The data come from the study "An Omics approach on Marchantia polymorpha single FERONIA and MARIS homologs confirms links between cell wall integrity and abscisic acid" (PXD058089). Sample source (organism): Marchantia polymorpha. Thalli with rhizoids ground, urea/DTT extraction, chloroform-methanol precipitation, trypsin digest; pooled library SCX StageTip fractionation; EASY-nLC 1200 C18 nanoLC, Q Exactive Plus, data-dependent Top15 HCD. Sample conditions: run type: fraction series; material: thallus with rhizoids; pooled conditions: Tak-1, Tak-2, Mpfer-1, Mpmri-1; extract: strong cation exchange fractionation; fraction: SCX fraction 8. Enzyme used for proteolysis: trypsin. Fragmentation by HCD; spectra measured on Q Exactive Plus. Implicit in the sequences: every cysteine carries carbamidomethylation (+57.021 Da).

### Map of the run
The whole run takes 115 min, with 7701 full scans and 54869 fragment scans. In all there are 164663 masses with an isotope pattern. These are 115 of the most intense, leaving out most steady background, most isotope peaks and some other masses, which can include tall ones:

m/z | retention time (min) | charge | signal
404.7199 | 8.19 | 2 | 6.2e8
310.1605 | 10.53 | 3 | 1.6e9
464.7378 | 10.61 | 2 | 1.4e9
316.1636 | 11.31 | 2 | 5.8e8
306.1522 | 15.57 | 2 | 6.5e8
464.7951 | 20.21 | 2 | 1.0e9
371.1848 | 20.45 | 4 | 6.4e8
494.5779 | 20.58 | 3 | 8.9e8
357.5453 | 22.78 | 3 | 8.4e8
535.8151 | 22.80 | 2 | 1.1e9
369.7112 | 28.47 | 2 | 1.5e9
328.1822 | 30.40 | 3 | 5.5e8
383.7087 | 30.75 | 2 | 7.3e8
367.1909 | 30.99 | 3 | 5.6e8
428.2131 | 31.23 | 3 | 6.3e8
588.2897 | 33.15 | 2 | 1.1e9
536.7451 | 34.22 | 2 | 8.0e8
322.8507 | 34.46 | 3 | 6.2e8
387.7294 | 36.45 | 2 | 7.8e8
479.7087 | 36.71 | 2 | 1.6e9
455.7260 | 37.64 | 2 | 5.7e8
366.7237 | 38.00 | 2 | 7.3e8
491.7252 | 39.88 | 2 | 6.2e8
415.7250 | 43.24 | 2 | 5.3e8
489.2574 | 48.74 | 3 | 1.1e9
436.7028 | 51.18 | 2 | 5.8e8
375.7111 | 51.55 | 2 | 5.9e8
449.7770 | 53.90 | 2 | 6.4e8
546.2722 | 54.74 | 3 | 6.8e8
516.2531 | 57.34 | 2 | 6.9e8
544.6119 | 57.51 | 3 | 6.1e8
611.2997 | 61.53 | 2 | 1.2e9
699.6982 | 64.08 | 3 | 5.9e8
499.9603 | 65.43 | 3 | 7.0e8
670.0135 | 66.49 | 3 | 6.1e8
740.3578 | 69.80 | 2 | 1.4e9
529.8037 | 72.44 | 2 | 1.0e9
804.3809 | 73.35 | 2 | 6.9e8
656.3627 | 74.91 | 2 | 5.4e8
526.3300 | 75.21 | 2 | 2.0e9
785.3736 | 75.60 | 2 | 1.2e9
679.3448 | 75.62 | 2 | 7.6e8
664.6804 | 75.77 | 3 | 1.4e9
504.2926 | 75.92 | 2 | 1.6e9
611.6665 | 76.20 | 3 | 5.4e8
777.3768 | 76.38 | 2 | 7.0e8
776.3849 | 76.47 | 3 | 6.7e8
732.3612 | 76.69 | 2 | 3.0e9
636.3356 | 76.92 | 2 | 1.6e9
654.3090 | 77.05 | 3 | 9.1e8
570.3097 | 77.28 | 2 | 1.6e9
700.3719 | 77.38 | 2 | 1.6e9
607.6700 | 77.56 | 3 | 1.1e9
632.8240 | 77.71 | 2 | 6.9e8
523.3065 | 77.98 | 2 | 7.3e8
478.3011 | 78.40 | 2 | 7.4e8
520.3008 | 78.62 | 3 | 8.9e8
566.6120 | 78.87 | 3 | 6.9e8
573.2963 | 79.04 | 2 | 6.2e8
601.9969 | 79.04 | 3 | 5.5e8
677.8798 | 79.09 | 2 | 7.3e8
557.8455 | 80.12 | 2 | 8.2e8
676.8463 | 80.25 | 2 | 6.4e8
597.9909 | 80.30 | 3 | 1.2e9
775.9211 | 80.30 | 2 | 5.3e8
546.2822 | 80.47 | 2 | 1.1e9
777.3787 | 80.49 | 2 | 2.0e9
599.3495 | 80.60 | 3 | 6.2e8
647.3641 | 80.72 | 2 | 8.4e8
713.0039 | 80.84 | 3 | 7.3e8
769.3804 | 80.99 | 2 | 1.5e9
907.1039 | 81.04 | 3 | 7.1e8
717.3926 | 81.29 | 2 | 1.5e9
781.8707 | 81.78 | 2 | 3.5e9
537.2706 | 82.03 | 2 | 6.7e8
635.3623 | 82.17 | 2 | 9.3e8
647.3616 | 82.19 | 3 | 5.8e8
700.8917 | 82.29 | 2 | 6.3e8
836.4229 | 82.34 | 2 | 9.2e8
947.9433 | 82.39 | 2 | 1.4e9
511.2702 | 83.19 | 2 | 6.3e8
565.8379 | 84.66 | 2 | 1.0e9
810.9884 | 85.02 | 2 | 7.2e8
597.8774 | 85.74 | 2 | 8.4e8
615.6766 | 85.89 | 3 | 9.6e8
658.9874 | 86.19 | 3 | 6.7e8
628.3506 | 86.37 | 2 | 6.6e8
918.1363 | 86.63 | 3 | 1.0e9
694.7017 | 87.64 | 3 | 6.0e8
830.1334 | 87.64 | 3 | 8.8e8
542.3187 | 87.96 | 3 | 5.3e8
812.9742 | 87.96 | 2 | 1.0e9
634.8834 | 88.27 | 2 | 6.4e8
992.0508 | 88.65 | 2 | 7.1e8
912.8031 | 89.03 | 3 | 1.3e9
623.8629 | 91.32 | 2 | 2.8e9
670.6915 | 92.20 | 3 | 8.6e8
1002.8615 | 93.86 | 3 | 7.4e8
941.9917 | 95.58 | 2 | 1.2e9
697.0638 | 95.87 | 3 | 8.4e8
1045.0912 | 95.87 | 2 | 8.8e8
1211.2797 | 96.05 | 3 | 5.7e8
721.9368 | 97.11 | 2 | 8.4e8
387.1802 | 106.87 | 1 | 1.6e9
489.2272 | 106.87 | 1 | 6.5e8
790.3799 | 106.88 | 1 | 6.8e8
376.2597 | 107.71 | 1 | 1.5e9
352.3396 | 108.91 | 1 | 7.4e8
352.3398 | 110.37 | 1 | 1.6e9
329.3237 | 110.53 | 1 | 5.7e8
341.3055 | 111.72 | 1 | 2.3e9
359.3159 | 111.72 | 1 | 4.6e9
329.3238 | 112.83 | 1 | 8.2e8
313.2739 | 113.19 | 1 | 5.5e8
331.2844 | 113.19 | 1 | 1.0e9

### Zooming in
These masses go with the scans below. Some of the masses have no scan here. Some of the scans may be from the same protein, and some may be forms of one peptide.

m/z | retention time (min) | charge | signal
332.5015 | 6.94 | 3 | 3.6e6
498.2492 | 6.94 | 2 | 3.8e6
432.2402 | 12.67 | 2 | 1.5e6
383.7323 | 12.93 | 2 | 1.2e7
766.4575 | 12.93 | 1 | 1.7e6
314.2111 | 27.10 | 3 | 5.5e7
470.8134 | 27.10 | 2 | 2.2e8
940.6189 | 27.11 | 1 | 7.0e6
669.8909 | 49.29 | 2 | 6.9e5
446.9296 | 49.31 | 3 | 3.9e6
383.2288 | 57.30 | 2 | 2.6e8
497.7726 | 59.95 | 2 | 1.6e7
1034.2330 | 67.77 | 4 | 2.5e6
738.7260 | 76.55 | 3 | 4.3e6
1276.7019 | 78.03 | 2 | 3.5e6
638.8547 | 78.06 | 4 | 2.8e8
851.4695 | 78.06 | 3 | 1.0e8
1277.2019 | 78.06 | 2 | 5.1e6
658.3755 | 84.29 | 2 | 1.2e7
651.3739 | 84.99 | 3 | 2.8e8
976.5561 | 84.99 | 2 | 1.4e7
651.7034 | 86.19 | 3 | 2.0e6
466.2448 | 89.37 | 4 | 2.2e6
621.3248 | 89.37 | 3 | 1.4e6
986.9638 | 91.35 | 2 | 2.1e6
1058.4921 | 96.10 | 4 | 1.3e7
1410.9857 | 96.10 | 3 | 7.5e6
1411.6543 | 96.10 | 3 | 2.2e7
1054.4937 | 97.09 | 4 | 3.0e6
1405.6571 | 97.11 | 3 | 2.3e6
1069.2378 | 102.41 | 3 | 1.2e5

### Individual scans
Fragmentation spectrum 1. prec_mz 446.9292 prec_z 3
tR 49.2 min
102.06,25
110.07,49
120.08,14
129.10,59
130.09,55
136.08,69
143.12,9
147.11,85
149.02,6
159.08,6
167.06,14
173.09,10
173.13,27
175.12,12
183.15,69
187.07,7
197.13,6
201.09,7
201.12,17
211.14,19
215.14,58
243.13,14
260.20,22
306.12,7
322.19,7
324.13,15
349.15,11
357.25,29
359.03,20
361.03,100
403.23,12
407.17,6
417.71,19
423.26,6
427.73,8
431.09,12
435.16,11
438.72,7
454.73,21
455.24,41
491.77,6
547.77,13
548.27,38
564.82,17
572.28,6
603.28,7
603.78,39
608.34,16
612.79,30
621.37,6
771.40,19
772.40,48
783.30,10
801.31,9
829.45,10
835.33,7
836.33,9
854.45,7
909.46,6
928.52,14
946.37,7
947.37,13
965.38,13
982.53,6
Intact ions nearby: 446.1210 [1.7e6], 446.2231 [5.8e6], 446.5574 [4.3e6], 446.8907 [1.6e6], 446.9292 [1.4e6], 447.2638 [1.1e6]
Sequences that fit:
#1 PITVVSNRDPLK (99%)
Interpreted peaks: 129.10 = y(1)-H2O; 130.09 = y(1)-NH3; 147.11 = y(1); 183.15 = a(2); 211.14 = b(2); 260.20 = y(2); 357.25 = y(3); 491.77 = b(9)++; 564.82 = y(10)++; 621.37 = y(11)++; 829.45 = y(7); 928.52 = y(8); 982.53 = b(9)

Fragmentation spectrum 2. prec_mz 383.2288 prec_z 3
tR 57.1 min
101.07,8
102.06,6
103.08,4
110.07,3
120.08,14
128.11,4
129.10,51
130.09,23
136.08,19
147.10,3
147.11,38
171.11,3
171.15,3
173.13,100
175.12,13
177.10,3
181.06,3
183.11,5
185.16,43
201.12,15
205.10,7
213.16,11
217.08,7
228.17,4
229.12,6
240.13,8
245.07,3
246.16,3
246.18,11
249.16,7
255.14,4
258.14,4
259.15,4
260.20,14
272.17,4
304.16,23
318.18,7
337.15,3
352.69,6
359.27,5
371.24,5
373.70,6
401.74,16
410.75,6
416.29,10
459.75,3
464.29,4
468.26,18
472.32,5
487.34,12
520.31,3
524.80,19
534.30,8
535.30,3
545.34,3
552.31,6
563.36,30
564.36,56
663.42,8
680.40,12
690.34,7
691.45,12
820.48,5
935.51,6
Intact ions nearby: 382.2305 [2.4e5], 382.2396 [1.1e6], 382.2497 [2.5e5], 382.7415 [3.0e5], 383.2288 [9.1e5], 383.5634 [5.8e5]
Sequences that fit:
#1 VLDEKFGIVK (99%)
Interpreted peaks: 102.06 = imm(E); 120.08 = imm(F); 129.10 = y(1)-H2O; 130.09 = y(1)-NH3; 147.11 = y(1); 185.16 = a(2); 213.16 = b(2); 228.17 = y(2)-H2O; 246.18 = y(2); 318.18 = internal FGI; 359.27 = y(3); 401.74 = y(7)-H2O++; 410.75 = y(7)++; 416.29 = y(4); 459.75 = y(8)-NH3++; 468.26 = y(8)++; 524.80 = y(9)++; 563.36 = y(5); 691.45 = y(6); 820.48 = y(7); 935.51 = y(8)

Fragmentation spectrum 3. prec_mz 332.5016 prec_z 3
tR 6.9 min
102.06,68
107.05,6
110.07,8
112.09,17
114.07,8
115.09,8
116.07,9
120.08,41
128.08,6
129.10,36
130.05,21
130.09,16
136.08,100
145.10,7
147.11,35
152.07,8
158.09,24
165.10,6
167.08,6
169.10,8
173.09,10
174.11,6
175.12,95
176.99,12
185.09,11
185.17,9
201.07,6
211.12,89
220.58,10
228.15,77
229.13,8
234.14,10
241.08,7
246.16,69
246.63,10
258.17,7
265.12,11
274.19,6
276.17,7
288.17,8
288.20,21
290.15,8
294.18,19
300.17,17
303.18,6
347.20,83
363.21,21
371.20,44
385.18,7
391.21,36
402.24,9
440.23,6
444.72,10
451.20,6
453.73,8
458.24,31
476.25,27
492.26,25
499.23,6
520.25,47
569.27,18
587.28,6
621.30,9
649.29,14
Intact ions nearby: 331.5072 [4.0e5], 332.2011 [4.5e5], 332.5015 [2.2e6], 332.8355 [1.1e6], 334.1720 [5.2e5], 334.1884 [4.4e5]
Sequences that fit:
#1 ARYEETAR (99%)
Interpreted peaks: 102.06 = imm(E); 112.09 = imm(R-NH3); 136.08 = imm(Y); 145.10 = internal TA-CO; 158.09 = y(1)-NH3; 165.10 = y(3)-H2O++; 173.09 = internal TA; 174.11 = y(3)++; 175.12 = y(1); 211.12 = b(2)-NH3; 228.15 = b(2); 229.13 = y(2)-NH3; 246.16 = y(2); 347.20 = y(3); 363.21 = a(3); 391.21 = b(3); 453.73 = y(7)-H2O++; 458.24 = y(4)-H2O; 476.25 = y(4); 492.26 = a(4); 520.25 = b(4); 587.28 = y(5)-H2O; 621.30 = a(5); 649.29 = b(5)

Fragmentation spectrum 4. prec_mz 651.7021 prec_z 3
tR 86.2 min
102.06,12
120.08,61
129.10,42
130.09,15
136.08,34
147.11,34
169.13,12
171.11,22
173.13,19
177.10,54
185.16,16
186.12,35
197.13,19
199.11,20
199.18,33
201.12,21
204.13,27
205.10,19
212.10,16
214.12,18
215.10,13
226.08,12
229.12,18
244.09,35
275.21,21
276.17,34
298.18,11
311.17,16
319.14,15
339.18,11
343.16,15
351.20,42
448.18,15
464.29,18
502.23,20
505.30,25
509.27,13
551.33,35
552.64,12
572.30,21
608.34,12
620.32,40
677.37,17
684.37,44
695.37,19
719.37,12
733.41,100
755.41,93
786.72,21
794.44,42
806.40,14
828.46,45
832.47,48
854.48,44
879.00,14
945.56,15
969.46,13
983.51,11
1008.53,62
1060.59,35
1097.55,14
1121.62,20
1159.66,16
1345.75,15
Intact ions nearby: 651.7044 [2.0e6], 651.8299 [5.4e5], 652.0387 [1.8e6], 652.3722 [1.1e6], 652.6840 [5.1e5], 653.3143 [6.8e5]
Sequences that fit:
#1 VPTPNVSVVDLVIN[Deamidated]TEKK (95%)
Interpreted peaks: 102.06 = imm(E); 129.10 = y(1)-H2O; 130.09 = y(1)-NH3; 147.11 = y(1); 169.13 = a(2); 197.13 = b(2); 275.21 = y(2); 298.18 = b(3); 311.17 = internal PNV; 505.30 = y(4); 509.27 = b(5); 552.64 = y(15)+++; 608.34 = b(6); 620.32 = y(5); 677.37 = b(7)-H2O; 695.37 = b(7); 733.41 = y(6); 794.44 = b(8); 828.46 = y(15)++; 832.47 = y(7); 879.00 = y(16)++; 945.56 = y(8); 1008.53 = b(10); 1060.59 = y(9); 1121.62 = b(11); 1159.66 = y(10); 1345.75 = y(12)

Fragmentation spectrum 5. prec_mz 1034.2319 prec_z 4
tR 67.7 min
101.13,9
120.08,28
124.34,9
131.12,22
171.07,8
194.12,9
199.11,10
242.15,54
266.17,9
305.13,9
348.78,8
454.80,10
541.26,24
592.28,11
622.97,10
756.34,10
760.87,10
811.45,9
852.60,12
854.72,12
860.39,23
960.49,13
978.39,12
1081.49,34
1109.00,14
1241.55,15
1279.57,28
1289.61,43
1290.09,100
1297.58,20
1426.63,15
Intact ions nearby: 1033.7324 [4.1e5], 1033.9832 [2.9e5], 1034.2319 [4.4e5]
Sequences that fit:
#1 LQPTYQTQSSFSGQPTYTTQNTYAGTPTPPHYSESHK as its M+3 isotope (50%)
#2 LQPTYQTQSSFSGQPTYTTQN[Deamidated]TYAGTPTPPHYSESHK as its M+2 isotope (5%)
Interpreted peaks (first sequence): 120.08 = imm(F); 242.15 = b(2); 541.26 = y(9)++; 960.49 = b(8); 1081.49 = y(9); 1109.00 = y(20)++; 1289.61 = y(23)++

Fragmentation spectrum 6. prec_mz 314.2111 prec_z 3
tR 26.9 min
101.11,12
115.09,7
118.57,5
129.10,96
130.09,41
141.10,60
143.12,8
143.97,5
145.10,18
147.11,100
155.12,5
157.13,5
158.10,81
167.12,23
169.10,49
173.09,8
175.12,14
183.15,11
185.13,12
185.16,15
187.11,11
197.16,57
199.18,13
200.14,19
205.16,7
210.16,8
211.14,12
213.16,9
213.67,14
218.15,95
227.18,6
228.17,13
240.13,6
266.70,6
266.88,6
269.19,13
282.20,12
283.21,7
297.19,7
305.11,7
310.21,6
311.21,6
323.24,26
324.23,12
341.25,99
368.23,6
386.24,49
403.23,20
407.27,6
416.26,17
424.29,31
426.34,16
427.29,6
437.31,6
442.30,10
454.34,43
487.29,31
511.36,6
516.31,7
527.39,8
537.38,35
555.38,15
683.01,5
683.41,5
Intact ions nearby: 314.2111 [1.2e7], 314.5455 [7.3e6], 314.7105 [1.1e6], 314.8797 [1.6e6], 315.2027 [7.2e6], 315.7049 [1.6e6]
Sequences that fit:
#1 KVIITAPAK (99%)
Interpreted peaks: 101.11 = a(1); 129.10 = y(1)-H2O; 130.09 = y(1)-NH3; 141.10 = internal AP-CO; 145.10 = internal TA-CO; 147.11 = y(1); 158.10 = y(3)++; 169.10 = internal AP; 173.09 = internal TA; 185.16 = internal VI-CO; 199.18 = internal II-CO; 200.14 = y(2)-H2O; 210.16 = b(2)-H2O; 211.14 = b(2)-NH3; 213.16 = internal VI; 218.15 = y(2); 227.18 = internal II; 228.17 = b(2); 240.13 = internal APA; 269.19 = b(5)-H2O++; 297.19 = y(3)-H2O; 323.24 = b(3)-H2O; 324.23 = b(3)-NH3; 341.25 = b(3); 368.23 = y(4)-H2O; 386.24 = y(4); 426.34 = a(4); 437.31 = b(4)-NH3; 454.34 = b(4); 487.29 = y(5); 527.39 = a(5); 537.38 = b(5)-H2O; 555.38 = b(5)

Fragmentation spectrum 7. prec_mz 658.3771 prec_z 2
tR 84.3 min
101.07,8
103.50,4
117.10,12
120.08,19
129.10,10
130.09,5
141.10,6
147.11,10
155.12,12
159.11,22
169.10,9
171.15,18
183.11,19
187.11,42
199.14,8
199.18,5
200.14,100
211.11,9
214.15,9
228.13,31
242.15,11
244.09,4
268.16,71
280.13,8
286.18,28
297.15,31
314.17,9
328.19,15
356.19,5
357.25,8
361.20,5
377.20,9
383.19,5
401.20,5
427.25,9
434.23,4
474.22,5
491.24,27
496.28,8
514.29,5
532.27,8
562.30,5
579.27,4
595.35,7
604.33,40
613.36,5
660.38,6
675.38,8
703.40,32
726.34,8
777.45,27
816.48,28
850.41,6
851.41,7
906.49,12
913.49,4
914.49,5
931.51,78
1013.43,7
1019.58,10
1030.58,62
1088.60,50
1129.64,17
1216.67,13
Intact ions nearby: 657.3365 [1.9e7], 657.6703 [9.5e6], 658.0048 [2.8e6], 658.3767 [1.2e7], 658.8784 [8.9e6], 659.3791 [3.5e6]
Sequences that fit:
#1 VSVVDLVINTEK (99%)
Interpreted peaks: 129.10 = y(1)-H2O; 130.09 = y(1)-NH3; 147.11 = y(1); 159.11 = a(2); 169.10 = b(2)-H2O; 171.15 = internal VV-CO; 187.11 = b(2); 199.14 = internal VV; 200.14 = internal IN-CO; 228.13 = internal IN; 268.16 = b(3)-H2O; 286.18 = b(3); 314.17 = internal VVD; 328.19 = internal VDL; 377.20 = y(3); 401.20 = internal SVVD; 427.25 = internal VVDL; 474.22 = y(4)-NH3; 491.24 = y(4); 595.35 = b(6)-H2O; 604.33 = y(5); 613.36 = b(6); 703.40 = y(6); 816.48 = y(7); 913.49 = y(8)-H2O; 914.49 = y(8)-NH3; 931.51 = y(8); 1030.58 = y(9); 1129.64 = y(10); 1216.67 = y(11)

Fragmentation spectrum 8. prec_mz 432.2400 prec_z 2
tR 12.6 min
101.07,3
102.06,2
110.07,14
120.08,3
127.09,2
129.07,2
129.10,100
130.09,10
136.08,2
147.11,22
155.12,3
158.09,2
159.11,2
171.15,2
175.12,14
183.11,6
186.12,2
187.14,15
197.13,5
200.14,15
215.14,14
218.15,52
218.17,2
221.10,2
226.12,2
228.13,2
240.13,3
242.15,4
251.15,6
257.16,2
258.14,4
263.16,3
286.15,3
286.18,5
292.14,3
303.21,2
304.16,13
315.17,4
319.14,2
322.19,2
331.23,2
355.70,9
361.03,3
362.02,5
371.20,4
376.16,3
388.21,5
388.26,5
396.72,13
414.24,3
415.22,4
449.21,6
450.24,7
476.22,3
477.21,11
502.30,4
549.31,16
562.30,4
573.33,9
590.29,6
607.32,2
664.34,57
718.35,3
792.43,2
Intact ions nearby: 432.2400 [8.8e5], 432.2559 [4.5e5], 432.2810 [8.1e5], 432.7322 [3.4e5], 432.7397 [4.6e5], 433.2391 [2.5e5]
Sequences that fit:
#1 AKDVQFR (99%)
Interpreted peaks: 101.07 = imm(Q); 120.08 = imm(F); 158.09 = y(1)-NH3; 175.12 = y(1); 183.11 = b(2)-NH3; 200.14 = b(2); 315.17 = b(3); 322.19 = y(2); 388.21 = y(6)-NH3++; 396.72 = y(6)++; 450.24 = y(3); 549.31 = y(4); 664.34 = y(5); 792.43 = y(6)

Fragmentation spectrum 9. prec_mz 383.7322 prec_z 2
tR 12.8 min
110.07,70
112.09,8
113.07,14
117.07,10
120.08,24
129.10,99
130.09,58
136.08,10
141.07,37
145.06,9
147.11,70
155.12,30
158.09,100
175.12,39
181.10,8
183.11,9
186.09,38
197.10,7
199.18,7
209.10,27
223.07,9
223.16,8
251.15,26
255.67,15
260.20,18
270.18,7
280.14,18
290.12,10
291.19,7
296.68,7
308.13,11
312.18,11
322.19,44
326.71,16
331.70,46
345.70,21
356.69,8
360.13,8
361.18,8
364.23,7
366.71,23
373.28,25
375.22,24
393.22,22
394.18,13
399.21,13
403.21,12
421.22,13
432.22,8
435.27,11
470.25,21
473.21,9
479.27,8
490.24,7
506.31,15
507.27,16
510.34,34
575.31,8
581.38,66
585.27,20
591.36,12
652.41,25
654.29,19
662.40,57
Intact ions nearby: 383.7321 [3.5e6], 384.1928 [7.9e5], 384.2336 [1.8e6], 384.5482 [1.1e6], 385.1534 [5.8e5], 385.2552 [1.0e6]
Sequences that fit:
#1 NAAHLLK (99%)
Interpreted peaks: 110.07 = imm(H); 129.10 = y(1)-H2O; 130.09 = y(1)-NH3; 147.11 = y(1); 158.09 = a(2); 186.09 = b(2); 209.10 = internal AH; 223.16 = internal HL-CO; 251.15 = internal HL; 255.67 = y(4)++; 260.20 = y(2); 280.14 = internal AAH; 291.19 = y(5)++; 322.19 = internal AHL; 326.71 = y(6)++; 364.23 = internal HLL; 373.28 = y(3); 375.22 = parent-NH3++; 393.22 = internal AAHL; 394.18 = b(4); 435.27 = internal AHLL; 479.27 = a(5); 490.24 = b(5)-NH3; 507.27 = b(5); 510.34 = y(4); 581.38 = y(5); 652.41 = y(6)

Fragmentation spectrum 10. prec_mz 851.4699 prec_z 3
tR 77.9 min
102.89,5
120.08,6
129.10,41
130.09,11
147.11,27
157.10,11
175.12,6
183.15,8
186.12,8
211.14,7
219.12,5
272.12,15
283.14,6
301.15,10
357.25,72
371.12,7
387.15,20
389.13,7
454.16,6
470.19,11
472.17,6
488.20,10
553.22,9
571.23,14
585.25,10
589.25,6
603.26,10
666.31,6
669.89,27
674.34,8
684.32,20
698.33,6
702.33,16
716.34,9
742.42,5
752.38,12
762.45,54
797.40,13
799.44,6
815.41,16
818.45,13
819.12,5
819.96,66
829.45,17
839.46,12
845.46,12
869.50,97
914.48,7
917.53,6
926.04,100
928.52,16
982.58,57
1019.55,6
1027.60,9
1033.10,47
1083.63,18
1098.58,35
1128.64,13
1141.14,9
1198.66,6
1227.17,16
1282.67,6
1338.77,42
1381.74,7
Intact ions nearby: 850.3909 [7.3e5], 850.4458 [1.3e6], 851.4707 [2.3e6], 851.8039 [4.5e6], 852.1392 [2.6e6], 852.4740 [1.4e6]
Compared with scan 1, this peptide measures about 1213.62 Da heavier. Recurring here: scan 1's y(1), y(3), y(7) and y(8). Shifted by that mass, divided by the ion's charge: that scan's b(9)++ to 1098.58 (b(21)++ here).
Sequences that fit:
#1 VGDDTTLLVDGKPITVVSNRDPLK (99%)
Interpreted peaks: 129.10 = a(2); 130.09 = y(1)-NH3; 147.11 = y(1); 157.10 = b(2); 183.15 = internal PI-CO; 186.12 = internal GK; 211.14 = internal PI; 272.12 = b(3); 301.15 = internal DGK; 357.25 = y(3); 387.15 = b(4); 389.13 = internal GDDT; 470.19 = b(5)-H2O; 488.20 = b(5); 571.23 = b(6)-H2O; 589.25 = b(6); 669.89 = y(12)++; 684.32 = b(7)-H2O; 702.33 = b(7); 742.42 = y(6); 762.45 = y(14)++; 797.40 = b(8)-H2O; 799.44 = y(22)+++; 815.41 = b(8); 818.45 = y(23)+++; 819.96 = y(15)++; 829.45 = y(7); 845.46 = parent-H2O+++; 869.50 = y(16)++; 914.48 = b(9); 917.53 = y(17)-NH3++; 926.04 = y(17)++; 928.52 = y(8); 982.58 = y(18)++; 1027.60 = y(9); 1033.10 = y(19)++; 1083.63 = y(20)++; 1098.58 = b(21)++; 1128.64 = y(10); 1141.14 = y(21)++; 1198.66 = y(22)++; 1227.17 = y(23)++; 1338.77 = y(12)

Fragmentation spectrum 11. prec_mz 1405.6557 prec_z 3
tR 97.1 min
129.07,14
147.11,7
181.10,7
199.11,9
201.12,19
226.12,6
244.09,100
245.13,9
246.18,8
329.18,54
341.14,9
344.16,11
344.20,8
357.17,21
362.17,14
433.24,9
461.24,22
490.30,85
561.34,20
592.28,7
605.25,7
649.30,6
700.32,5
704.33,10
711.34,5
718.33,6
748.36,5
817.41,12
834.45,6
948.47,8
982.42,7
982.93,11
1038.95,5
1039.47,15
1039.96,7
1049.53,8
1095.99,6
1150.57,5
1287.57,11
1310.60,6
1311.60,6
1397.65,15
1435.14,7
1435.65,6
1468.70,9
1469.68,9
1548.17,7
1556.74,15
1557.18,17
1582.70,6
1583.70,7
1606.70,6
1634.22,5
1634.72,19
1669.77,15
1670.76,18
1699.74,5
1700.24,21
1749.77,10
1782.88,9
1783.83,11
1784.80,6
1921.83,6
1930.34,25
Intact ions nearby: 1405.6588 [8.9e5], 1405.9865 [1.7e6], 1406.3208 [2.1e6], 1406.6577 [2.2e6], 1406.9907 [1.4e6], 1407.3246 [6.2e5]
Sequences that fit:
#1 GADIPTYVMGVNEGDYSHEVANIISNASCTTNCLAPFVK (99%)
Interpreted peaks: 129.07 = b(2); 147.11 = y(1); 181.10 = internal PT-H2O; 199.11 = internal PT; 201.12 = internal IS; 244.09 = b(3); 245.13 = internal PF; 246.18 = y(2); 329.18 = a(4); 344.16 = internal PTY-H2O; 344.20 = internal PFV; 357.17 = b(4); 362.17 = internal PTY; 461.24 = internal PTYV; 490.30 = y(4); 561.34 = y(5); 592.28 = internal PTYVM; 649.30 = internal PTYVMG; 700.32 = b(7)-H2O; 718.33 = b(7); 817.41 = b(8); 834.45 = y(7); 948.47 = y(17)++; 1049.53 = y(9); 1150.57 = y(10); 1310.60 = y(11); 1311.60 = y(11) 13C; 1397.65 = y(12); 1468.70 = y(13); 1583.70 = b(30)++; 1634.22 = b(31)++; 1634.72 = b(31)++ 13C; 1669.77 = y(15); 1670.76 = y(15) 13C; 1699.74 = y(31)++

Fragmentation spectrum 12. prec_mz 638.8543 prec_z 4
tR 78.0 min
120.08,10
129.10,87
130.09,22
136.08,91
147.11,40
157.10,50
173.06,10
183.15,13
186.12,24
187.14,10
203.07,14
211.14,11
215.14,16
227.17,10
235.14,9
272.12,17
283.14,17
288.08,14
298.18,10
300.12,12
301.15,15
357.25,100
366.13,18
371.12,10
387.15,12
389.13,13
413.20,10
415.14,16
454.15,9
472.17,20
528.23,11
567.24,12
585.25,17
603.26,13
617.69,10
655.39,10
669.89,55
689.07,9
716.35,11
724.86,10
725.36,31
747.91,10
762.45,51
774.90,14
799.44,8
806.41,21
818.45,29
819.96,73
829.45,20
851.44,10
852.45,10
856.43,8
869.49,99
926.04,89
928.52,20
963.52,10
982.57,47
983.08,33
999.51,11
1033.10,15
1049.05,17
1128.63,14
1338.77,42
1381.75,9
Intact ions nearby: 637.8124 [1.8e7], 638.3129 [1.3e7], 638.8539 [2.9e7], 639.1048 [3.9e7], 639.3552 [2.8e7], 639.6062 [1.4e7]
The same neutral mass as scan 10, at another charge and at about the same time. Recurring here: that scan's y(12)++, y(14)++, y(15)++, y(16)++, y(17)++, y(19)++, y(22)+++ and y(23)+++.
Sequences that fit:
#1 VGDDTTLLVDGKPITVVSNRDPLK (99%)
Interpreted peaks: 129.10 = a(2); 130.09 = y(1)-NH3; 147.11 = y(1); 157.10 = b(2); 173.06 = internal GD; 183.15 = internal PI-CO; 186.12 = internal GK; 187.14 = internal TL-CO; 211.14 = internal PI; 215.14 = internal TL; 227.17 = internal LL; 272.12 = b(3); 288.08 = internal GDD; 301.15 = internal DGK; 357.25 = y(3); 387.15 = b(4); 389.13 = internal GDDT; 617.69 = y(17)+++; 655.39 = y(18)+++; 669.89 = y(12)++; 689.07 = y(19)+++; 762.45 = y(14)++; 799.44 = y(22)+++; 818.45 = y(23)+++; 819.96 = y(15)++; 829.45 = y(7); 869.49 = y(16)++; 926.04 = y(17)++; 928.52 = y(8); 1033.10 = y(19)++; 1128.63 = y(10); 1338.77 = y(12)

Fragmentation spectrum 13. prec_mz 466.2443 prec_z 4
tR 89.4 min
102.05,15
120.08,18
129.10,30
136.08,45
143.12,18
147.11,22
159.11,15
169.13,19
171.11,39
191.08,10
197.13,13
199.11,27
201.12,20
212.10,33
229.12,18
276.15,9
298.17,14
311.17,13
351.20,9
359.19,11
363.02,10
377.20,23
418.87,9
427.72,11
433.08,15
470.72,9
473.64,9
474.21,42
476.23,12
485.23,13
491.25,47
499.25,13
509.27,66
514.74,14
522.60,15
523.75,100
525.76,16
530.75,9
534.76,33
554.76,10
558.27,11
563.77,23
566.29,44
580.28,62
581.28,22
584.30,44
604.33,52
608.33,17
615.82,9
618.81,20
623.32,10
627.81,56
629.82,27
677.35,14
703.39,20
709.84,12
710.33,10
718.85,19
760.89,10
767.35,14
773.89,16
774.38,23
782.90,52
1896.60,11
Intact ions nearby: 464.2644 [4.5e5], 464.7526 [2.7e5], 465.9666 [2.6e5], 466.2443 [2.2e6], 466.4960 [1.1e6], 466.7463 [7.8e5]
Against scan 7, the neutral mass is about 546.21 Da heavier. Recurring here: that scan's y(1), y(3), y(4), y(5) and y(6).
Sequences that fit:
#1 VPTPNVSVVDLVINTEK and a calcium ion in place of two protons (+37.947 Da), position not fixed by the fragments (90%)
Interpreted peaks: 102.05 = imm(E); 129.10 = y(1)-H2O; 147.11 = y(1); 169.13 = a(2); 171.11 = internal PT-CO; 197.13 = b(2); 199.11 = internal PT; 212.10 = internal PN; 276.15 = y(2); 298.17 = b(3); 311.17 = internal PNV; 359.19 = y(3)-H2O; 377.20 = y(3); 474.21 = y(4)-NH3; 476.23 = y(8)-H2O++; 485.23 = y(8)++; 491.25 = y(4); 509.27 = b(5); 525.76 = y(9)-H2O++; 534.76 = y(9)++; 584.30 = y(10)++; 604.33 = y(5); 608.33 = b(6); 618.81 = y(11)-H2O++; 627.81 = y(11)++; 677.35 = y(12)++; 703.39 = y(6); 773.89 = y(14)-H2O++; 774.38 = y(14)-NH3++; 782.90 = y(14)++

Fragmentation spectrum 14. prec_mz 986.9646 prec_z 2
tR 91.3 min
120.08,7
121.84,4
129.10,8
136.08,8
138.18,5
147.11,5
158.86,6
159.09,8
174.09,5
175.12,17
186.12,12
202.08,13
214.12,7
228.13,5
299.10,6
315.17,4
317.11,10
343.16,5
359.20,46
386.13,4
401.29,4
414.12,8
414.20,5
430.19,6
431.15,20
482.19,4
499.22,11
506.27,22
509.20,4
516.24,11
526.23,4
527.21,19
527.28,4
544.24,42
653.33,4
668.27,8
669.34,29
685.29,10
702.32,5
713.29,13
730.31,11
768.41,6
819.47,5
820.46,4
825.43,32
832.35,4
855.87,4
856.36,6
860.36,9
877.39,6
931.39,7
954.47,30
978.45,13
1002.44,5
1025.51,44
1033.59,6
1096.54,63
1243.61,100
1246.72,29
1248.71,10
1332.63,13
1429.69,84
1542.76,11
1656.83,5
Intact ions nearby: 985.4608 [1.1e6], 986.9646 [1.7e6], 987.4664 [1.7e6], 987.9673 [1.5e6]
Sequences that fit:
#1 NSDNLWFAAEGVYFPSR (99%)
Interpreted peaks: 120.08 = imm(F); 136.08 = imm(Y); 159.09 = imm(W); 174.09 = a(2); 175.12 = y(1); 202.08 = b(2); 228.13 = internal NL; 299.10 = b(3)-H2O; 317.11 = b(3); 343.16 = internal DNL; 359.20 = y(3); 414.12 = b(4)-NH3; 430.19 = internal SDNL; 431.15 = b(4); 506.27 = y(4); 516.24 = a(5); 526.23 = b(5)-H2O; 527.21 = b(5)-NH3; 544.24 = b(5); 669.34 = y(5); 702.32 = a(6); 713.29 = b(6)-NH3; 730.31 = b(6); 768.41 = y(6); 825.43 = y(7); 860.36 = b(7)-NH3; 877.39 = b(7); 931.39 = b(8)-NH3; 954.47 = y(8); 978.45 = parent-NH3++; 1002.44 = b(9)-NH3; 1025.51 = y(9); 1096.54 = y(10); 1243.61 = y(11); 1429.69 = y(12); 1542.76 = y(13); 1656.83 = y(14)

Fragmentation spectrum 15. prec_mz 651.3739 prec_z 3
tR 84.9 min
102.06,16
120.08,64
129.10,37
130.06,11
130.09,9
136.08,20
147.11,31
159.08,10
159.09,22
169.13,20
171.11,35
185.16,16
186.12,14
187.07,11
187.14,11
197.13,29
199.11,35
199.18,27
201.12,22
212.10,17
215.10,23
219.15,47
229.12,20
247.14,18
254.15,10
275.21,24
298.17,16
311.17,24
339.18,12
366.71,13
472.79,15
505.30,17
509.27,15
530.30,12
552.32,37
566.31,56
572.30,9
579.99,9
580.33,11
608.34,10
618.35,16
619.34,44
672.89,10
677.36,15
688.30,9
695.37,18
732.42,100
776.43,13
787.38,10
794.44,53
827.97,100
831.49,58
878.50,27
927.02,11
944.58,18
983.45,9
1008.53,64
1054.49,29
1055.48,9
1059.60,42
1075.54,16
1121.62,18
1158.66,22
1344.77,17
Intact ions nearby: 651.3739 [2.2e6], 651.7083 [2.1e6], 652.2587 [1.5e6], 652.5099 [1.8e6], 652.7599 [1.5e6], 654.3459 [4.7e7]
Against scan 4, this peptide measures about 0.98 Da lighter. The peaks in common include that scan's b(6), b(7), b(8), b(10), b(11), y(1), y(2) and y(4). Moved by the same mass: scan 4's y(5) to 619.34, y(6) to 732.42, y(7) to 831.49, y(8) to 944.58, y(9) to 1059.60.
Sequences that fit:
#1 VPTPNVSVVDLVINTEKK (99%)
Interpreted peaks: 102.06 = imm(E); 129.10 = y(1)-H2O; 130.09 = y(1)-NH3; 147.11 = y(1); 169.13 = a(2); 171.11 = internal PT-CO; 197.13 = b(2); 199.11 = internal PT; 201.12 = internal DL-CO; 212.10 = internal PN; 215.10 = internal VD; 229.12 = internal DL; 275.21 = y(2); 298.17 = b(3); 311.17 = internal PNV; 366.71 = y(6)++; 472.79 = y(8)++; 505.30 = y(4); 509.27 = b(5); 530.30 = y(9)++; 552.32 = y(15)+++; 608.34 = b(6); 618.35 = y(17)+++; 619.34 = y(5); 672.89 = y(12)++; 677.36 = b(7)-H2O; 695.37 = b(7); 732.42 = y(6); 776.43 = b(8)-H2O; 794.44 = b(8); 827.97 = y(15)++; 831.49 = y(7); 878.50 = y(16)++; 927.02 = y(17)++; 944.58 = y(8); 1008.53 = b(10); 1059.60 = y(9); 1121.62 = b(11); 1158.66 = y(10); 1344.77 = y(12)

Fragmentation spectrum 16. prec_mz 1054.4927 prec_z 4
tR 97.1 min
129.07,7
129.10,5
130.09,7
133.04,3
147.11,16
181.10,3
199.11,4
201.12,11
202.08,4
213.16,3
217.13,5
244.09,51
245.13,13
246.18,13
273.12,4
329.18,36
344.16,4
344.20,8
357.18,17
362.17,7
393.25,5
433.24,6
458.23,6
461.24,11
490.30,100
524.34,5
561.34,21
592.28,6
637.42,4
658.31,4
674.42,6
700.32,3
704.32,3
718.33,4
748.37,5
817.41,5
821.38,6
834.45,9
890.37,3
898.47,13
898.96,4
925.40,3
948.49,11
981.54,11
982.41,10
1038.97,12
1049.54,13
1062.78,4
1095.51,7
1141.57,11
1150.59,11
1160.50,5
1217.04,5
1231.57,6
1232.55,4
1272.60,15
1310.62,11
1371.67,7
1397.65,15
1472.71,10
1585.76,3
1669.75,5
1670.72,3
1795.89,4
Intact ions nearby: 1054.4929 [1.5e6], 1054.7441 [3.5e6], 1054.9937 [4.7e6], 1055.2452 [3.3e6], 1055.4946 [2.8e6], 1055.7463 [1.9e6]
Same neutral mass as scan 11, in a different charge state and at about the same time. Recurring here: scan 11's y(4), y(5), y(7), y(9), y(10), y(11), y(12) and y(15).
Sequences that fit:
#1 GADIPTYVMGVNEGDYSHEVANIISNASCTTNCLAPFVK (99%)
Interpreted peaks: 129.07 = b(2); 129.10 = y(1)-H2O; 130.09 = y(1)-NH3; 133.04 = imm(C(cam)); 147.11 = y(1); 181.10 = internal PT-H2O; 199.11 = internal PT; 201.12 = internal IS; 202.08 = internal SN; 217.13 = internal PF-CO; 244.09 = b(3); 245.13 = internal PF; 246.18 = y(2); 273.12 = internal SNA; 329.18 = a(4); 344.16 = internal PTY-H2O; 344.20 = internal PFV; 357.18 = b(4); 362.17 = internal PTY; 393.25 = y(3); 461.24 = internal PTYV; 490.30 = y(4); 561.34 = y(5); 592.28 = internal PTYVM; 674.42 = y(6); 700.32 = b(7)-H2O; 718.33 = b(7); 817.41 = b(8); 834.45 = y(7); 948.49 = y(8); 1049.54 = y(9); 1150.59 = y(10); 1160.50 = b(22)++; 1217.04 = b(23)++; 1310.62 = y(11); 1397.65 = y(12); 1669.75 = y(15)

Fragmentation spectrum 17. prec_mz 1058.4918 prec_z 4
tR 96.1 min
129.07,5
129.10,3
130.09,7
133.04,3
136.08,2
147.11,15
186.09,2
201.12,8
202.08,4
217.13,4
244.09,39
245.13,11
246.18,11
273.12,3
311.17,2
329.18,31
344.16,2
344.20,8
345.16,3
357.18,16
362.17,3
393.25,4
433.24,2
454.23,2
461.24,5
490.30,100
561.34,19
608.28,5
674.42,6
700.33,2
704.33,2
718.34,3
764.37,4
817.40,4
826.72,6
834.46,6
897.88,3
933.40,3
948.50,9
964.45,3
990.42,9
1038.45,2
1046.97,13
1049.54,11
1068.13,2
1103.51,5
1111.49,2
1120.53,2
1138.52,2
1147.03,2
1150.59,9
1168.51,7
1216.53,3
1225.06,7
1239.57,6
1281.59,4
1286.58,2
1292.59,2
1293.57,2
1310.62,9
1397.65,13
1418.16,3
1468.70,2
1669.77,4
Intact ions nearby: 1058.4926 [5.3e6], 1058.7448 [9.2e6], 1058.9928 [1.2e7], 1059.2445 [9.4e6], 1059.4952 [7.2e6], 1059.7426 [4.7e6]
Against scan 11, the neutral mass is about 15.99 Da heavier. Shared peaks include scan 11's y(5), y(7), y(9), y(10), y(11), y(12), y(13) and y(15).
Sequences that fit:
#1 GADIPTYVM[Oxidation]GVNEGDYSHEVANIISNASCTTNCLAPFVK (99%)
Interpreted peaks: 129.07 = b(2); 129.10 = y(1)-H2O; 130.09 = y(1)-NH3; 133.04 = imm(C(cam)); 136.08 = imm(Y); 147.11 = y(1); 186.09 = internal AN; 201.12 = internal IS; 202.08 = internal SN; 217.13 = internal PF-CO; 244.09 = b(3); 245.13 = internal PF; 246.18 = y(2); 273.12 = internal SNA; 329.18 = a(4); 344.16 = internal PTY-H2O; 344.20 = internal PFV; 345.16 = internal CLA; 357.18 = b(4); 362.17 = internal PTY; 393.25 = y(3); 454.23 = b(5); 461.24 = internal PTYV; 490.30 = y(4); 561.34 = y(5); 608.28 = internal PTYVM[Oxidation]; 674.42 = y(6); 700.33 = b(7)-H2O; 718.34 = b(7); 817.40 = b(8); 834.46 = y(7); 948.50 = y(8); 964.45 = b(9); 1049.54 = y(9); 1111.49 = b(21)++; 1120.53 = b(11); 1150.59 = y(10); 1168.51 = b(22)++; 1216.53 = b(23)-NH3++; 1225.06 = b(23)++; 1281.59 = b(24)++; 1310.62 = y(11); 1397.65 = y(12); 1468.70 = y(13); 1669.77 = y(15)

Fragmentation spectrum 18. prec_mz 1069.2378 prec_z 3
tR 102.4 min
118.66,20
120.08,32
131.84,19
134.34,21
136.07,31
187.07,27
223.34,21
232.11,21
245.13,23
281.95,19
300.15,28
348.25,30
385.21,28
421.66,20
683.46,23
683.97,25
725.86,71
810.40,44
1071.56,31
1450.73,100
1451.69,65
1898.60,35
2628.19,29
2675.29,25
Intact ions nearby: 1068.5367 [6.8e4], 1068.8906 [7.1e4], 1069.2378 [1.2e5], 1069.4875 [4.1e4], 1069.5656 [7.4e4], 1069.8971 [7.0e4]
Sequences that fit: not identified

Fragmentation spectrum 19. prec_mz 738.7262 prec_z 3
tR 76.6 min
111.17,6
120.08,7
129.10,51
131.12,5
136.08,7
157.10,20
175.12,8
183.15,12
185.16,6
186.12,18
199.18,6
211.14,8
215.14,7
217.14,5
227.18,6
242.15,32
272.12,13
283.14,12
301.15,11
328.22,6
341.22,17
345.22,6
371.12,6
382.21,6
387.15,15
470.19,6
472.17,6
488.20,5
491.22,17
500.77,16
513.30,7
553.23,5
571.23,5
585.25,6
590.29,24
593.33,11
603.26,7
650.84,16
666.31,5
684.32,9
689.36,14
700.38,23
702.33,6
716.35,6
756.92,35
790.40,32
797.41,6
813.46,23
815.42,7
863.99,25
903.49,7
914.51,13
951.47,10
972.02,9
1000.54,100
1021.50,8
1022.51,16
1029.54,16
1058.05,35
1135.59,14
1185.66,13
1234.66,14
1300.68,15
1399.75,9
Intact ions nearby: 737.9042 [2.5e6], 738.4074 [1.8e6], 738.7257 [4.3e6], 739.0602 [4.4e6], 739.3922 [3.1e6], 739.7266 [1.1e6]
Relative to scan 10, the neutral mass is about 338.23 Da lighter. Recurring here: that scan's b(2), b(3), b(4), b(5), b(7) and b(8). Moved by the same mass: that scan's y(7) to 491.22 (y(4) here), y(8) to 590.29 (y(5) here), y(9) to 689.36 (y(6) here), y(10) to 790.40 (y(7) here), y(12) to 1000.54 (y(9) here).
Sequences that fit:
#1 VGDDTTLLVDGKPITVVSNRD (99%)
Interpreted peaks: 129.10 = a(2); 157.10 = b(2); 183.15 = internal PI-CO; 186.12 = internal GK; 199.18 = internal LL-CO; 211.14 = internal PI; 215.14 = internal TL; 227.18 = internal LL; 272.12 = b(3); 301.15 = internal DGK; 328.22 = internal TLL; 387.15 = b(4); 470.19 = b(5)-H2O; 488.20 = b(5); 491.22 = y(4); 500.77 = y(9)++; 571.23 = b(6)-H2O; 590.29 = y(5); 593.33 = y(11)++; 650.84 = y(12)++; 684.32 = b(7)-H2O; 689.36 = y(6); 700.38 = y(13)++; 702.33 = b(7); 756.92 = y(14)++; 790.40 = y(7); 797.41 = b(8)-H2O; 813.46 = y(15)++; 815.42 = b(8); 863.99 = y(16)++; 903.49 = y(8); 914.51 = y(17)++; 972.02 = y(18)++; 1000.54 = y(9); 1029.54 = y(19)++; 1058.05 = y(20)++; 1185.66 = y(11); 1300.68 = y(12); 1399.75 = y(13)

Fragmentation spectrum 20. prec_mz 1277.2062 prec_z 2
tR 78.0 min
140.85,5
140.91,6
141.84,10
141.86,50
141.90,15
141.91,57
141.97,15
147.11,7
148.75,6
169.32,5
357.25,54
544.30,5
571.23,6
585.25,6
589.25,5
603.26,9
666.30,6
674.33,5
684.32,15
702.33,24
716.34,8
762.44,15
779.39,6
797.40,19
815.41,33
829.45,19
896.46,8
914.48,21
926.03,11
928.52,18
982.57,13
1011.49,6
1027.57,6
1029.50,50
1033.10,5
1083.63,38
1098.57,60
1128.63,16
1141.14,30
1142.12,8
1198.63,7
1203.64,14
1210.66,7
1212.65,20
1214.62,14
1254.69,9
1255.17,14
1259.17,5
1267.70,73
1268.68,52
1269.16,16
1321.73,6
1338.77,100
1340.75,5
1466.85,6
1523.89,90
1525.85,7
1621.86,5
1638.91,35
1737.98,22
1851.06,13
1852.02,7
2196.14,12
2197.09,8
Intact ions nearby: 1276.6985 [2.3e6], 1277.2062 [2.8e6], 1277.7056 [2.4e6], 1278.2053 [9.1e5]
Sequences that fit:
#1 VGDDTTLLVDGKPITVVSNRDPLK as its M+1 isotope (99%)
Interpreted peaks: 147.11 = y(1); 357.25 = y(3); 571.23 = b(6)-H2O; 589.25 = b(6); 674.33 = a(7); 684.32 = b(7)-H2O; 702.33 = b(7); 762.44 = y(14)++; 797.40 = b(8)-H2O; 815.41 = b(8); 829.45 = y(7); 896.46 = b(9)-H2O; 914.48 = b(9); 926.03 = y(17)++; 928.52 = y(8); 982.57 = y(18)++; 1011.49 = b(10)-H2O; 1029.50 = b(10); 1033.10 = y(19)++; 1083.63 = y(20)++; 1098.57 = b(21)++; 1128.63 = y(10); 1141.14 = y(21)++; 1203.64 = b(23)++; 1214.62 = b(12); 1267.70 = parent-H2O++; 1338.77 = y(12); 1523.89 = y(14); 1638.91 = y(15); 1737.98 = y(16); 1851.06 = y(17); 2196.14 = b(21)

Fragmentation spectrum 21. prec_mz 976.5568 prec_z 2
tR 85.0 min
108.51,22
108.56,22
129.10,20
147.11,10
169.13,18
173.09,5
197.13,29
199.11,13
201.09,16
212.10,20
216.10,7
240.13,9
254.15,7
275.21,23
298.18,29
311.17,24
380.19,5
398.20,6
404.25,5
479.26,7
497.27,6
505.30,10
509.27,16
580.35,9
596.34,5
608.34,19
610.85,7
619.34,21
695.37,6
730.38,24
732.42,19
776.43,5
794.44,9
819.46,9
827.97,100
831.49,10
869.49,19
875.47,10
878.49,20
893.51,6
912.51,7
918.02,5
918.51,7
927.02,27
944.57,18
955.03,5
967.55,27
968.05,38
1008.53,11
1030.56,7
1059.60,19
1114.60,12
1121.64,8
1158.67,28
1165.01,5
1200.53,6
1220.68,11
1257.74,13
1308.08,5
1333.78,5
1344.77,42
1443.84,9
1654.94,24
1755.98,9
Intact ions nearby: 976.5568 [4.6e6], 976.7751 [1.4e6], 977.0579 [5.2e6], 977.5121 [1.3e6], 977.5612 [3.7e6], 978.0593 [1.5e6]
The same neutral mass as scan 15, in a different charge state and at about the same time. Shared peaks include that scan's y(7), y(8), y(9), y(10), y(12), y(15)++, y(16)++ and y(17)++.
Sequences that fit:
#1 VPTPNVSVVDLVINTEKK (99%)
Interpreted peaks: 129.10 = y(1)-H2O; 147.11 = y(1); 169.13 = a(2); 197.13 = b(2); 199.11 = internal PT; 212.10 = internal PN; 216.10 = internal NT; 275.21 = y(2); 298.18 = b(3); 311.17 = internal PNV; 398.20 = internal PNVS; 404.25 = y(3); 497.27 = internal PNVSV; 505.30 = y(4); 509.27 = b(5); 580.35 = a(6); 596.34 = internal PNVSVV; 608.34 = b(6); 619.34 = y(5); 695.37 = b(7); 732.42 = y(6); 776.43 = b(8)-H2O; 794.44 = b(8); 819.46 = y(15)-NH3++; 827.97 = y(15)++; 831.49 = y(7); 869.49 = y(16)-H2O++; 878.49 = y(16)++; 893.51 = b(9); 918.02 = y(17)-H2O++; 918.51 = y(17)-NH3++; 927.02 = y(17)++; 944.57 = y(8); 967.55 = parent-H2O++; 968.05 = parent-NH3++; 1008.53 = b(10); 1059.60 = y(9); 1158.67 = y(10); 1220.68 = b(12); 1257.74 = y(11); 1333.78 = b(13); 1344.77 = y(12); 1443.84 = y(13); 1654.94 = y(15); 1755.98 = y(16)

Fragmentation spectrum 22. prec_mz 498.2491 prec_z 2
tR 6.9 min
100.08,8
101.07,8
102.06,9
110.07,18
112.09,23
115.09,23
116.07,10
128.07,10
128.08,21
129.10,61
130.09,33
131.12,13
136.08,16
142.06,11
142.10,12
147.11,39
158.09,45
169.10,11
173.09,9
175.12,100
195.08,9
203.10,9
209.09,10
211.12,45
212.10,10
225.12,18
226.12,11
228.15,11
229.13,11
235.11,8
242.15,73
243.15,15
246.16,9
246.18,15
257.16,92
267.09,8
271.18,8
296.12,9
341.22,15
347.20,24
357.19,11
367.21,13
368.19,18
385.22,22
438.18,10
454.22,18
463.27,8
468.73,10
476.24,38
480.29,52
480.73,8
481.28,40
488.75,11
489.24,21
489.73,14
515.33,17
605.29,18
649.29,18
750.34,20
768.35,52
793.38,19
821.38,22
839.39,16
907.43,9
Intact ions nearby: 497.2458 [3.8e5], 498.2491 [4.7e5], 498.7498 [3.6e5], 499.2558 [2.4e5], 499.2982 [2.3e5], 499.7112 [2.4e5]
The same neutral mass as scan 3, in a different charge state and at about the same time. Recurring here: that scan's b(2), b(5), y(1), y(2), y(3) and y(4).
Sequences that fit:
#1 ARYEETAR (99%)
Interpreted peaks: 102.06 = imm(E); 112.09 = imm(R-NH3); 136.08 = imm(Y); 158.09 = y(1)-NH3; 175.12 = y(1); 211.12 = b(2)-NH3; 228.15 = b(2); 229.13 = y(2)-NH3; 246.16 = y(2); 347.20 = y(3); 454.22 = y(7)-NH3++; 476.24 = y(4); 489.24 = parent-H2O++; 605.29 = y(5); 649.29 = b(5); 750.34 = b(6); 768.35 = y(6); 821.38 = b(7); 907.43 = y(7)-NH3

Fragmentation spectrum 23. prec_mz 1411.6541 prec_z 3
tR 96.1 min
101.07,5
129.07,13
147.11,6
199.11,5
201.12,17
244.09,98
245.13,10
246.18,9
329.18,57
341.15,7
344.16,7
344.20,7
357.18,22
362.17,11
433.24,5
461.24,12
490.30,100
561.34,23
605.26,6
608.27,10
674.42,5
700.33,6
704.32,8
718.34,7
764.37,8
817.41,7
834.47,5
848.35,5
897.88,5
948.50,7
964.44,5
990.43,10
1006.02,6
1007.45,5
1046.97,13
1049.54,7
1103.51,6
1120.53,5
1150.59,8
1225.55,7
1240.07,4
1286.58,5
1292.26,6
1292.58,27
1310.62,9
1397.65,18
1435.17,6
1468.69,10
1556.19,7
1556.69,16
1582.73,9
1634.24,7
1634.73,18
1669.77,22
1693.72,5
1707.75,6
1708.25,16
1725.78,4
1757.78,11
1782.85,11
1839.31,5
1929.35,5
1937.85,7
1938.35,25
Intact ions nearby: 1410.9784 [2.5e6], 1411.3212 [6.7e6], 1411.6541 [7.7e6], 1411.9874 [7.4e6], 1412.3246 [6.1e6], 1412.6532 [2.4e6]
Sequences that fit:
#1 GADIPTYVM[Oxidation]GVNEGDYSHEVAN[Deamidated]IISNASCTTNCLAPFVK as its M+1 isotope (75%)
#2 GADIPTYVM[Oxidation]GVN[Deamidated]EGDYSHEVANIISNASCTTNCLAPFVK as its M+1 isotope (15%)
Interpreted peaks (first sequence): 101.07 = a(2); 129.07 = b(2); 147.11 = y(1); 199.11 = internal PT; 201.12 = internal IS; 244.09 = b(3); 245.13 = internal PF; 246.18 = y(2); 329.18 = a(4); 344.16 = internal PTY-H2O; 344.20 = internal PFV; 357.18 = b(4); 362.17 = internal PTY; 461.24 = internal PTYV; 490.30 = y(4); 561.34 = y(5); 608.27 = internal PTYVM[Oxidation]; 674.42 = y(6); 700.33 = b(7)-H2O; 718.34 = b(7); 817.41 = b(8); 948.50 = y(8); 964.44 = b(9); 1049.54 = y(9); 1120.53 = b(11); 1150.59 = y(10); 1225.55 = b(23)++; 1310.62 = y(11); 1397.65 = y(12); 1435.17 = y(26)++; 1468.69 = y(13); 1556.69 = y(28)++; 1582.73 = y(14); 1634.73 = y(30)++; 1669.77 = y(15); 1708.25 = y(31)++; 1757.78 = y(32)++; 1782.85 = y(16); 1839.31 = y(33)++

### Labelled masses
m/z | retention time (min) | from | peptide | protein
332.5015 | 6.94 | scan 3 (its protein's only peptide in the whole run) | ARYEETAR | UBC core domain-containing protein (A0A176WAB6) (rests on one peptide)
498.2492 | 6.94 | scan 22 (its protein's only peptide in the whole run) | ARYEETAR | UBC core domain-containing protein (A0A176WAB6) (rests on one peptide)
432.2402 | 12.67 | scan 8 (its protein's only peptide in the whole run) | AKDVQFR | EF-hand domain-containing protein (A0A176VKN6) (rests on one peptide)
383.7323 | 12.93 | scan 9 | NAAHLLK | Glyceraldehyde-3-phosphate dehydrogenase (A0A176VZ06)
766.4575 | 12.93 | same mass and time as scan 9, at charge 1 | NAAHLLK | Glyceraldehyde-3-phosphate dehydrogenase (A0A176VZ06)
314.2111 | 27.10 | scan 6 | KVIITAPAK | Glyceraldehyde-3-phosphate dehydrogenase (A0A176VZ06)
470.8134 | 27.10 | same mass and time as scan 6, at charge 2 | KVIITAPAK | Glyceraldehyde-3-phosphate dehydrogenase (A0A176VZ06)
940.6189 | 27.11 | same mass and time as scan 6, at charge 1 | KVIITAPAK | Glyceraldehyde-3-phosphate dehydrogenase (A0A176VZ06)
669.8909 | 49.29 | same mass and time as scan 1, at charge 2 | PITVVSNRDPLK | Glyceraldehyde-3-phosphate dehydrogenase (A0A176VZ06)
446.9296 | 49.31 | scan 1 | PITVVSNRDPLK | Glyceraldehyde-3-phosphate dehydrogenase (A0A176VZ06)
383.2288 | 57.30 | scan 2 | VLDEKFGIVK | Glyceraldehyde-3-phosphate dehydrogenase (A0A176VZ06)
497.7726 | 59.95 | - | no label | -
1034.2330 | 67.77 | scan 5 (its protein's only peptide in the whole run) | LQPTYQTQSSFSGQPTYTTQNTYAGTPTPPHYSESHK as its M+3 isotope (only a guess) | EF-hand domain-containing protein (A0A176VKN6), if the peptide is right (rests on one peptide)
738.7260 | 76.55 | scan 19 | VGDDTTLLVDGKPITVVSNRD | Glyceraldehyde-3-phosphate dehydrogenase (A0A176VZ06)
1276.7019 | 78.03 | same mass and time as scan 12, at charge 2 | VGDDTTLLVDGKPITVVSNRDPLK | Glyceraldehyde-3-phosphate dehydrogenase (A0A176VZ06)
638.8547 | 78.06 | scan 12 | VGDDTTLLVDGKPITVVSNRDPLK | Glyceraldehyde-3-phosphate dehydrogenase (A0A176VZ06)
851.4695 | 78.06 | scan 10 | VGDDTTLLVDGKPITVVSNRDPLK | Glyceraldehyde-3-phosphate dehydrogenase (A0A176VZ06)
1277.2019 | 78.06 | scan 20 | VGDDTTLLVDGKPITVVSNRDPLK as its M+1 isotope | Glyceraldehyde-3-phosphate dehydrogenase (A0A176VZ06)
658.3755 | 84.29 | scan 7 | VSVVDLVINTEK | Glyceraldehyde-3-phosphate dehydrogenase (A0A176VZ06)
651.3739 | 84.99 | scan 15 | VPTPNVSVVDLVINTEKK | Glyceraldehyde-3-phosphate dehydrogenase (A0A176VZ06)
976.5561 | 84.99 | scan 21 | VPTPNVSVVDLVINTEKK | Glyceraldehyde-3-phosphate dehydrogenase (A0A176VZ06)
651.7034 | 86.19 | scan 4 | VPTPNVSVVDLVIN[Deamidated]TEKK | Glyceraldehyde-3-phosphate dehydrogenase (A0A176VZ06)
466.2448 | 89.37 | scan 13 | VPTPNVSVVDLVINTEK + a calcium ion in place of two protons (+37.947 Da) (site open) | Glyceraldehyde-3-phosphate dehydrogenase (A0A176VZ06)
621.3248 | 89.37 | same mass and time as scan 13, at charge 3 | VPTPNVSVVDLVINTEK with a calcium ion in place of two protons (+37.947 Da) (unlocalised) | Glyceraldehyde-3-phosphate dehydrogenase (A0A176VZ06)
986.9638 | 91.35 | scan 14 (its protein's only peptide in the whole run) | NSDNLWFAAEGVYFPSR | MIR domain-containing protein (A0A176VF99) (rests on one peptide)
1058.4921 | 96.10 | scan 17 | GADIPTYVM[Oxidation]GVNEGDYSHEVANIISNASCTTNCLAPFVK | Glyceraldehyde-3-phosphate dehydrogenase (A0A176VZ06)
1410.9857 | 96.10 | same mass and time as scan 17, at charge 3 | GADIPTYVM[Oxidation]GVNEGDYSHEVANIISNASCTTNCLAPFVK | Glyceraldehyde-3-phosphate dehydrogenase (A0A176VZ06)
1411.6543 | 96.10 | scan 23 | GADIPTYVM[Oxidation]GVNEGDYSHEVAN[Deamidated]IISNASCTTNCLAPFVK as its M+1 isotope (uncertain) | Glyceraldehyde-3-phosphate dehydrogenase (A0A176VZ06)
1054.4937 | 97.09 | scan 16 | GADIPTYVMGVNEGDYSHEVANIISNASCTTNCLAPFVK | Glyceraldehyde-3-phosphate dehydrogenase (A0A176VZ06)
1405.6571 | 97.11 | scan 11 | GADIPTYVMGVNEGDYSHEVANIISNASCTTNCLAPFVK | Glyceraldehyde-3-phosphate dehydrogenase (A0A176VZ06)
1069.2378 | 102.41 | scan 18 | no label | -

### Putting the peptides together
- Scans 1, 2, 4, 6, 7, 9, 10, 11, 12, 13, 15, 16, 17, 19, 20, 21 and 23: 10 peptides of Glyceraldehyde-3-phosphate dehydrogenase (AXG93_812s1060, A0A176VZ06). These scans cover residues 131-137, 151-174, 208-265 and 327-344 of its 457 residues.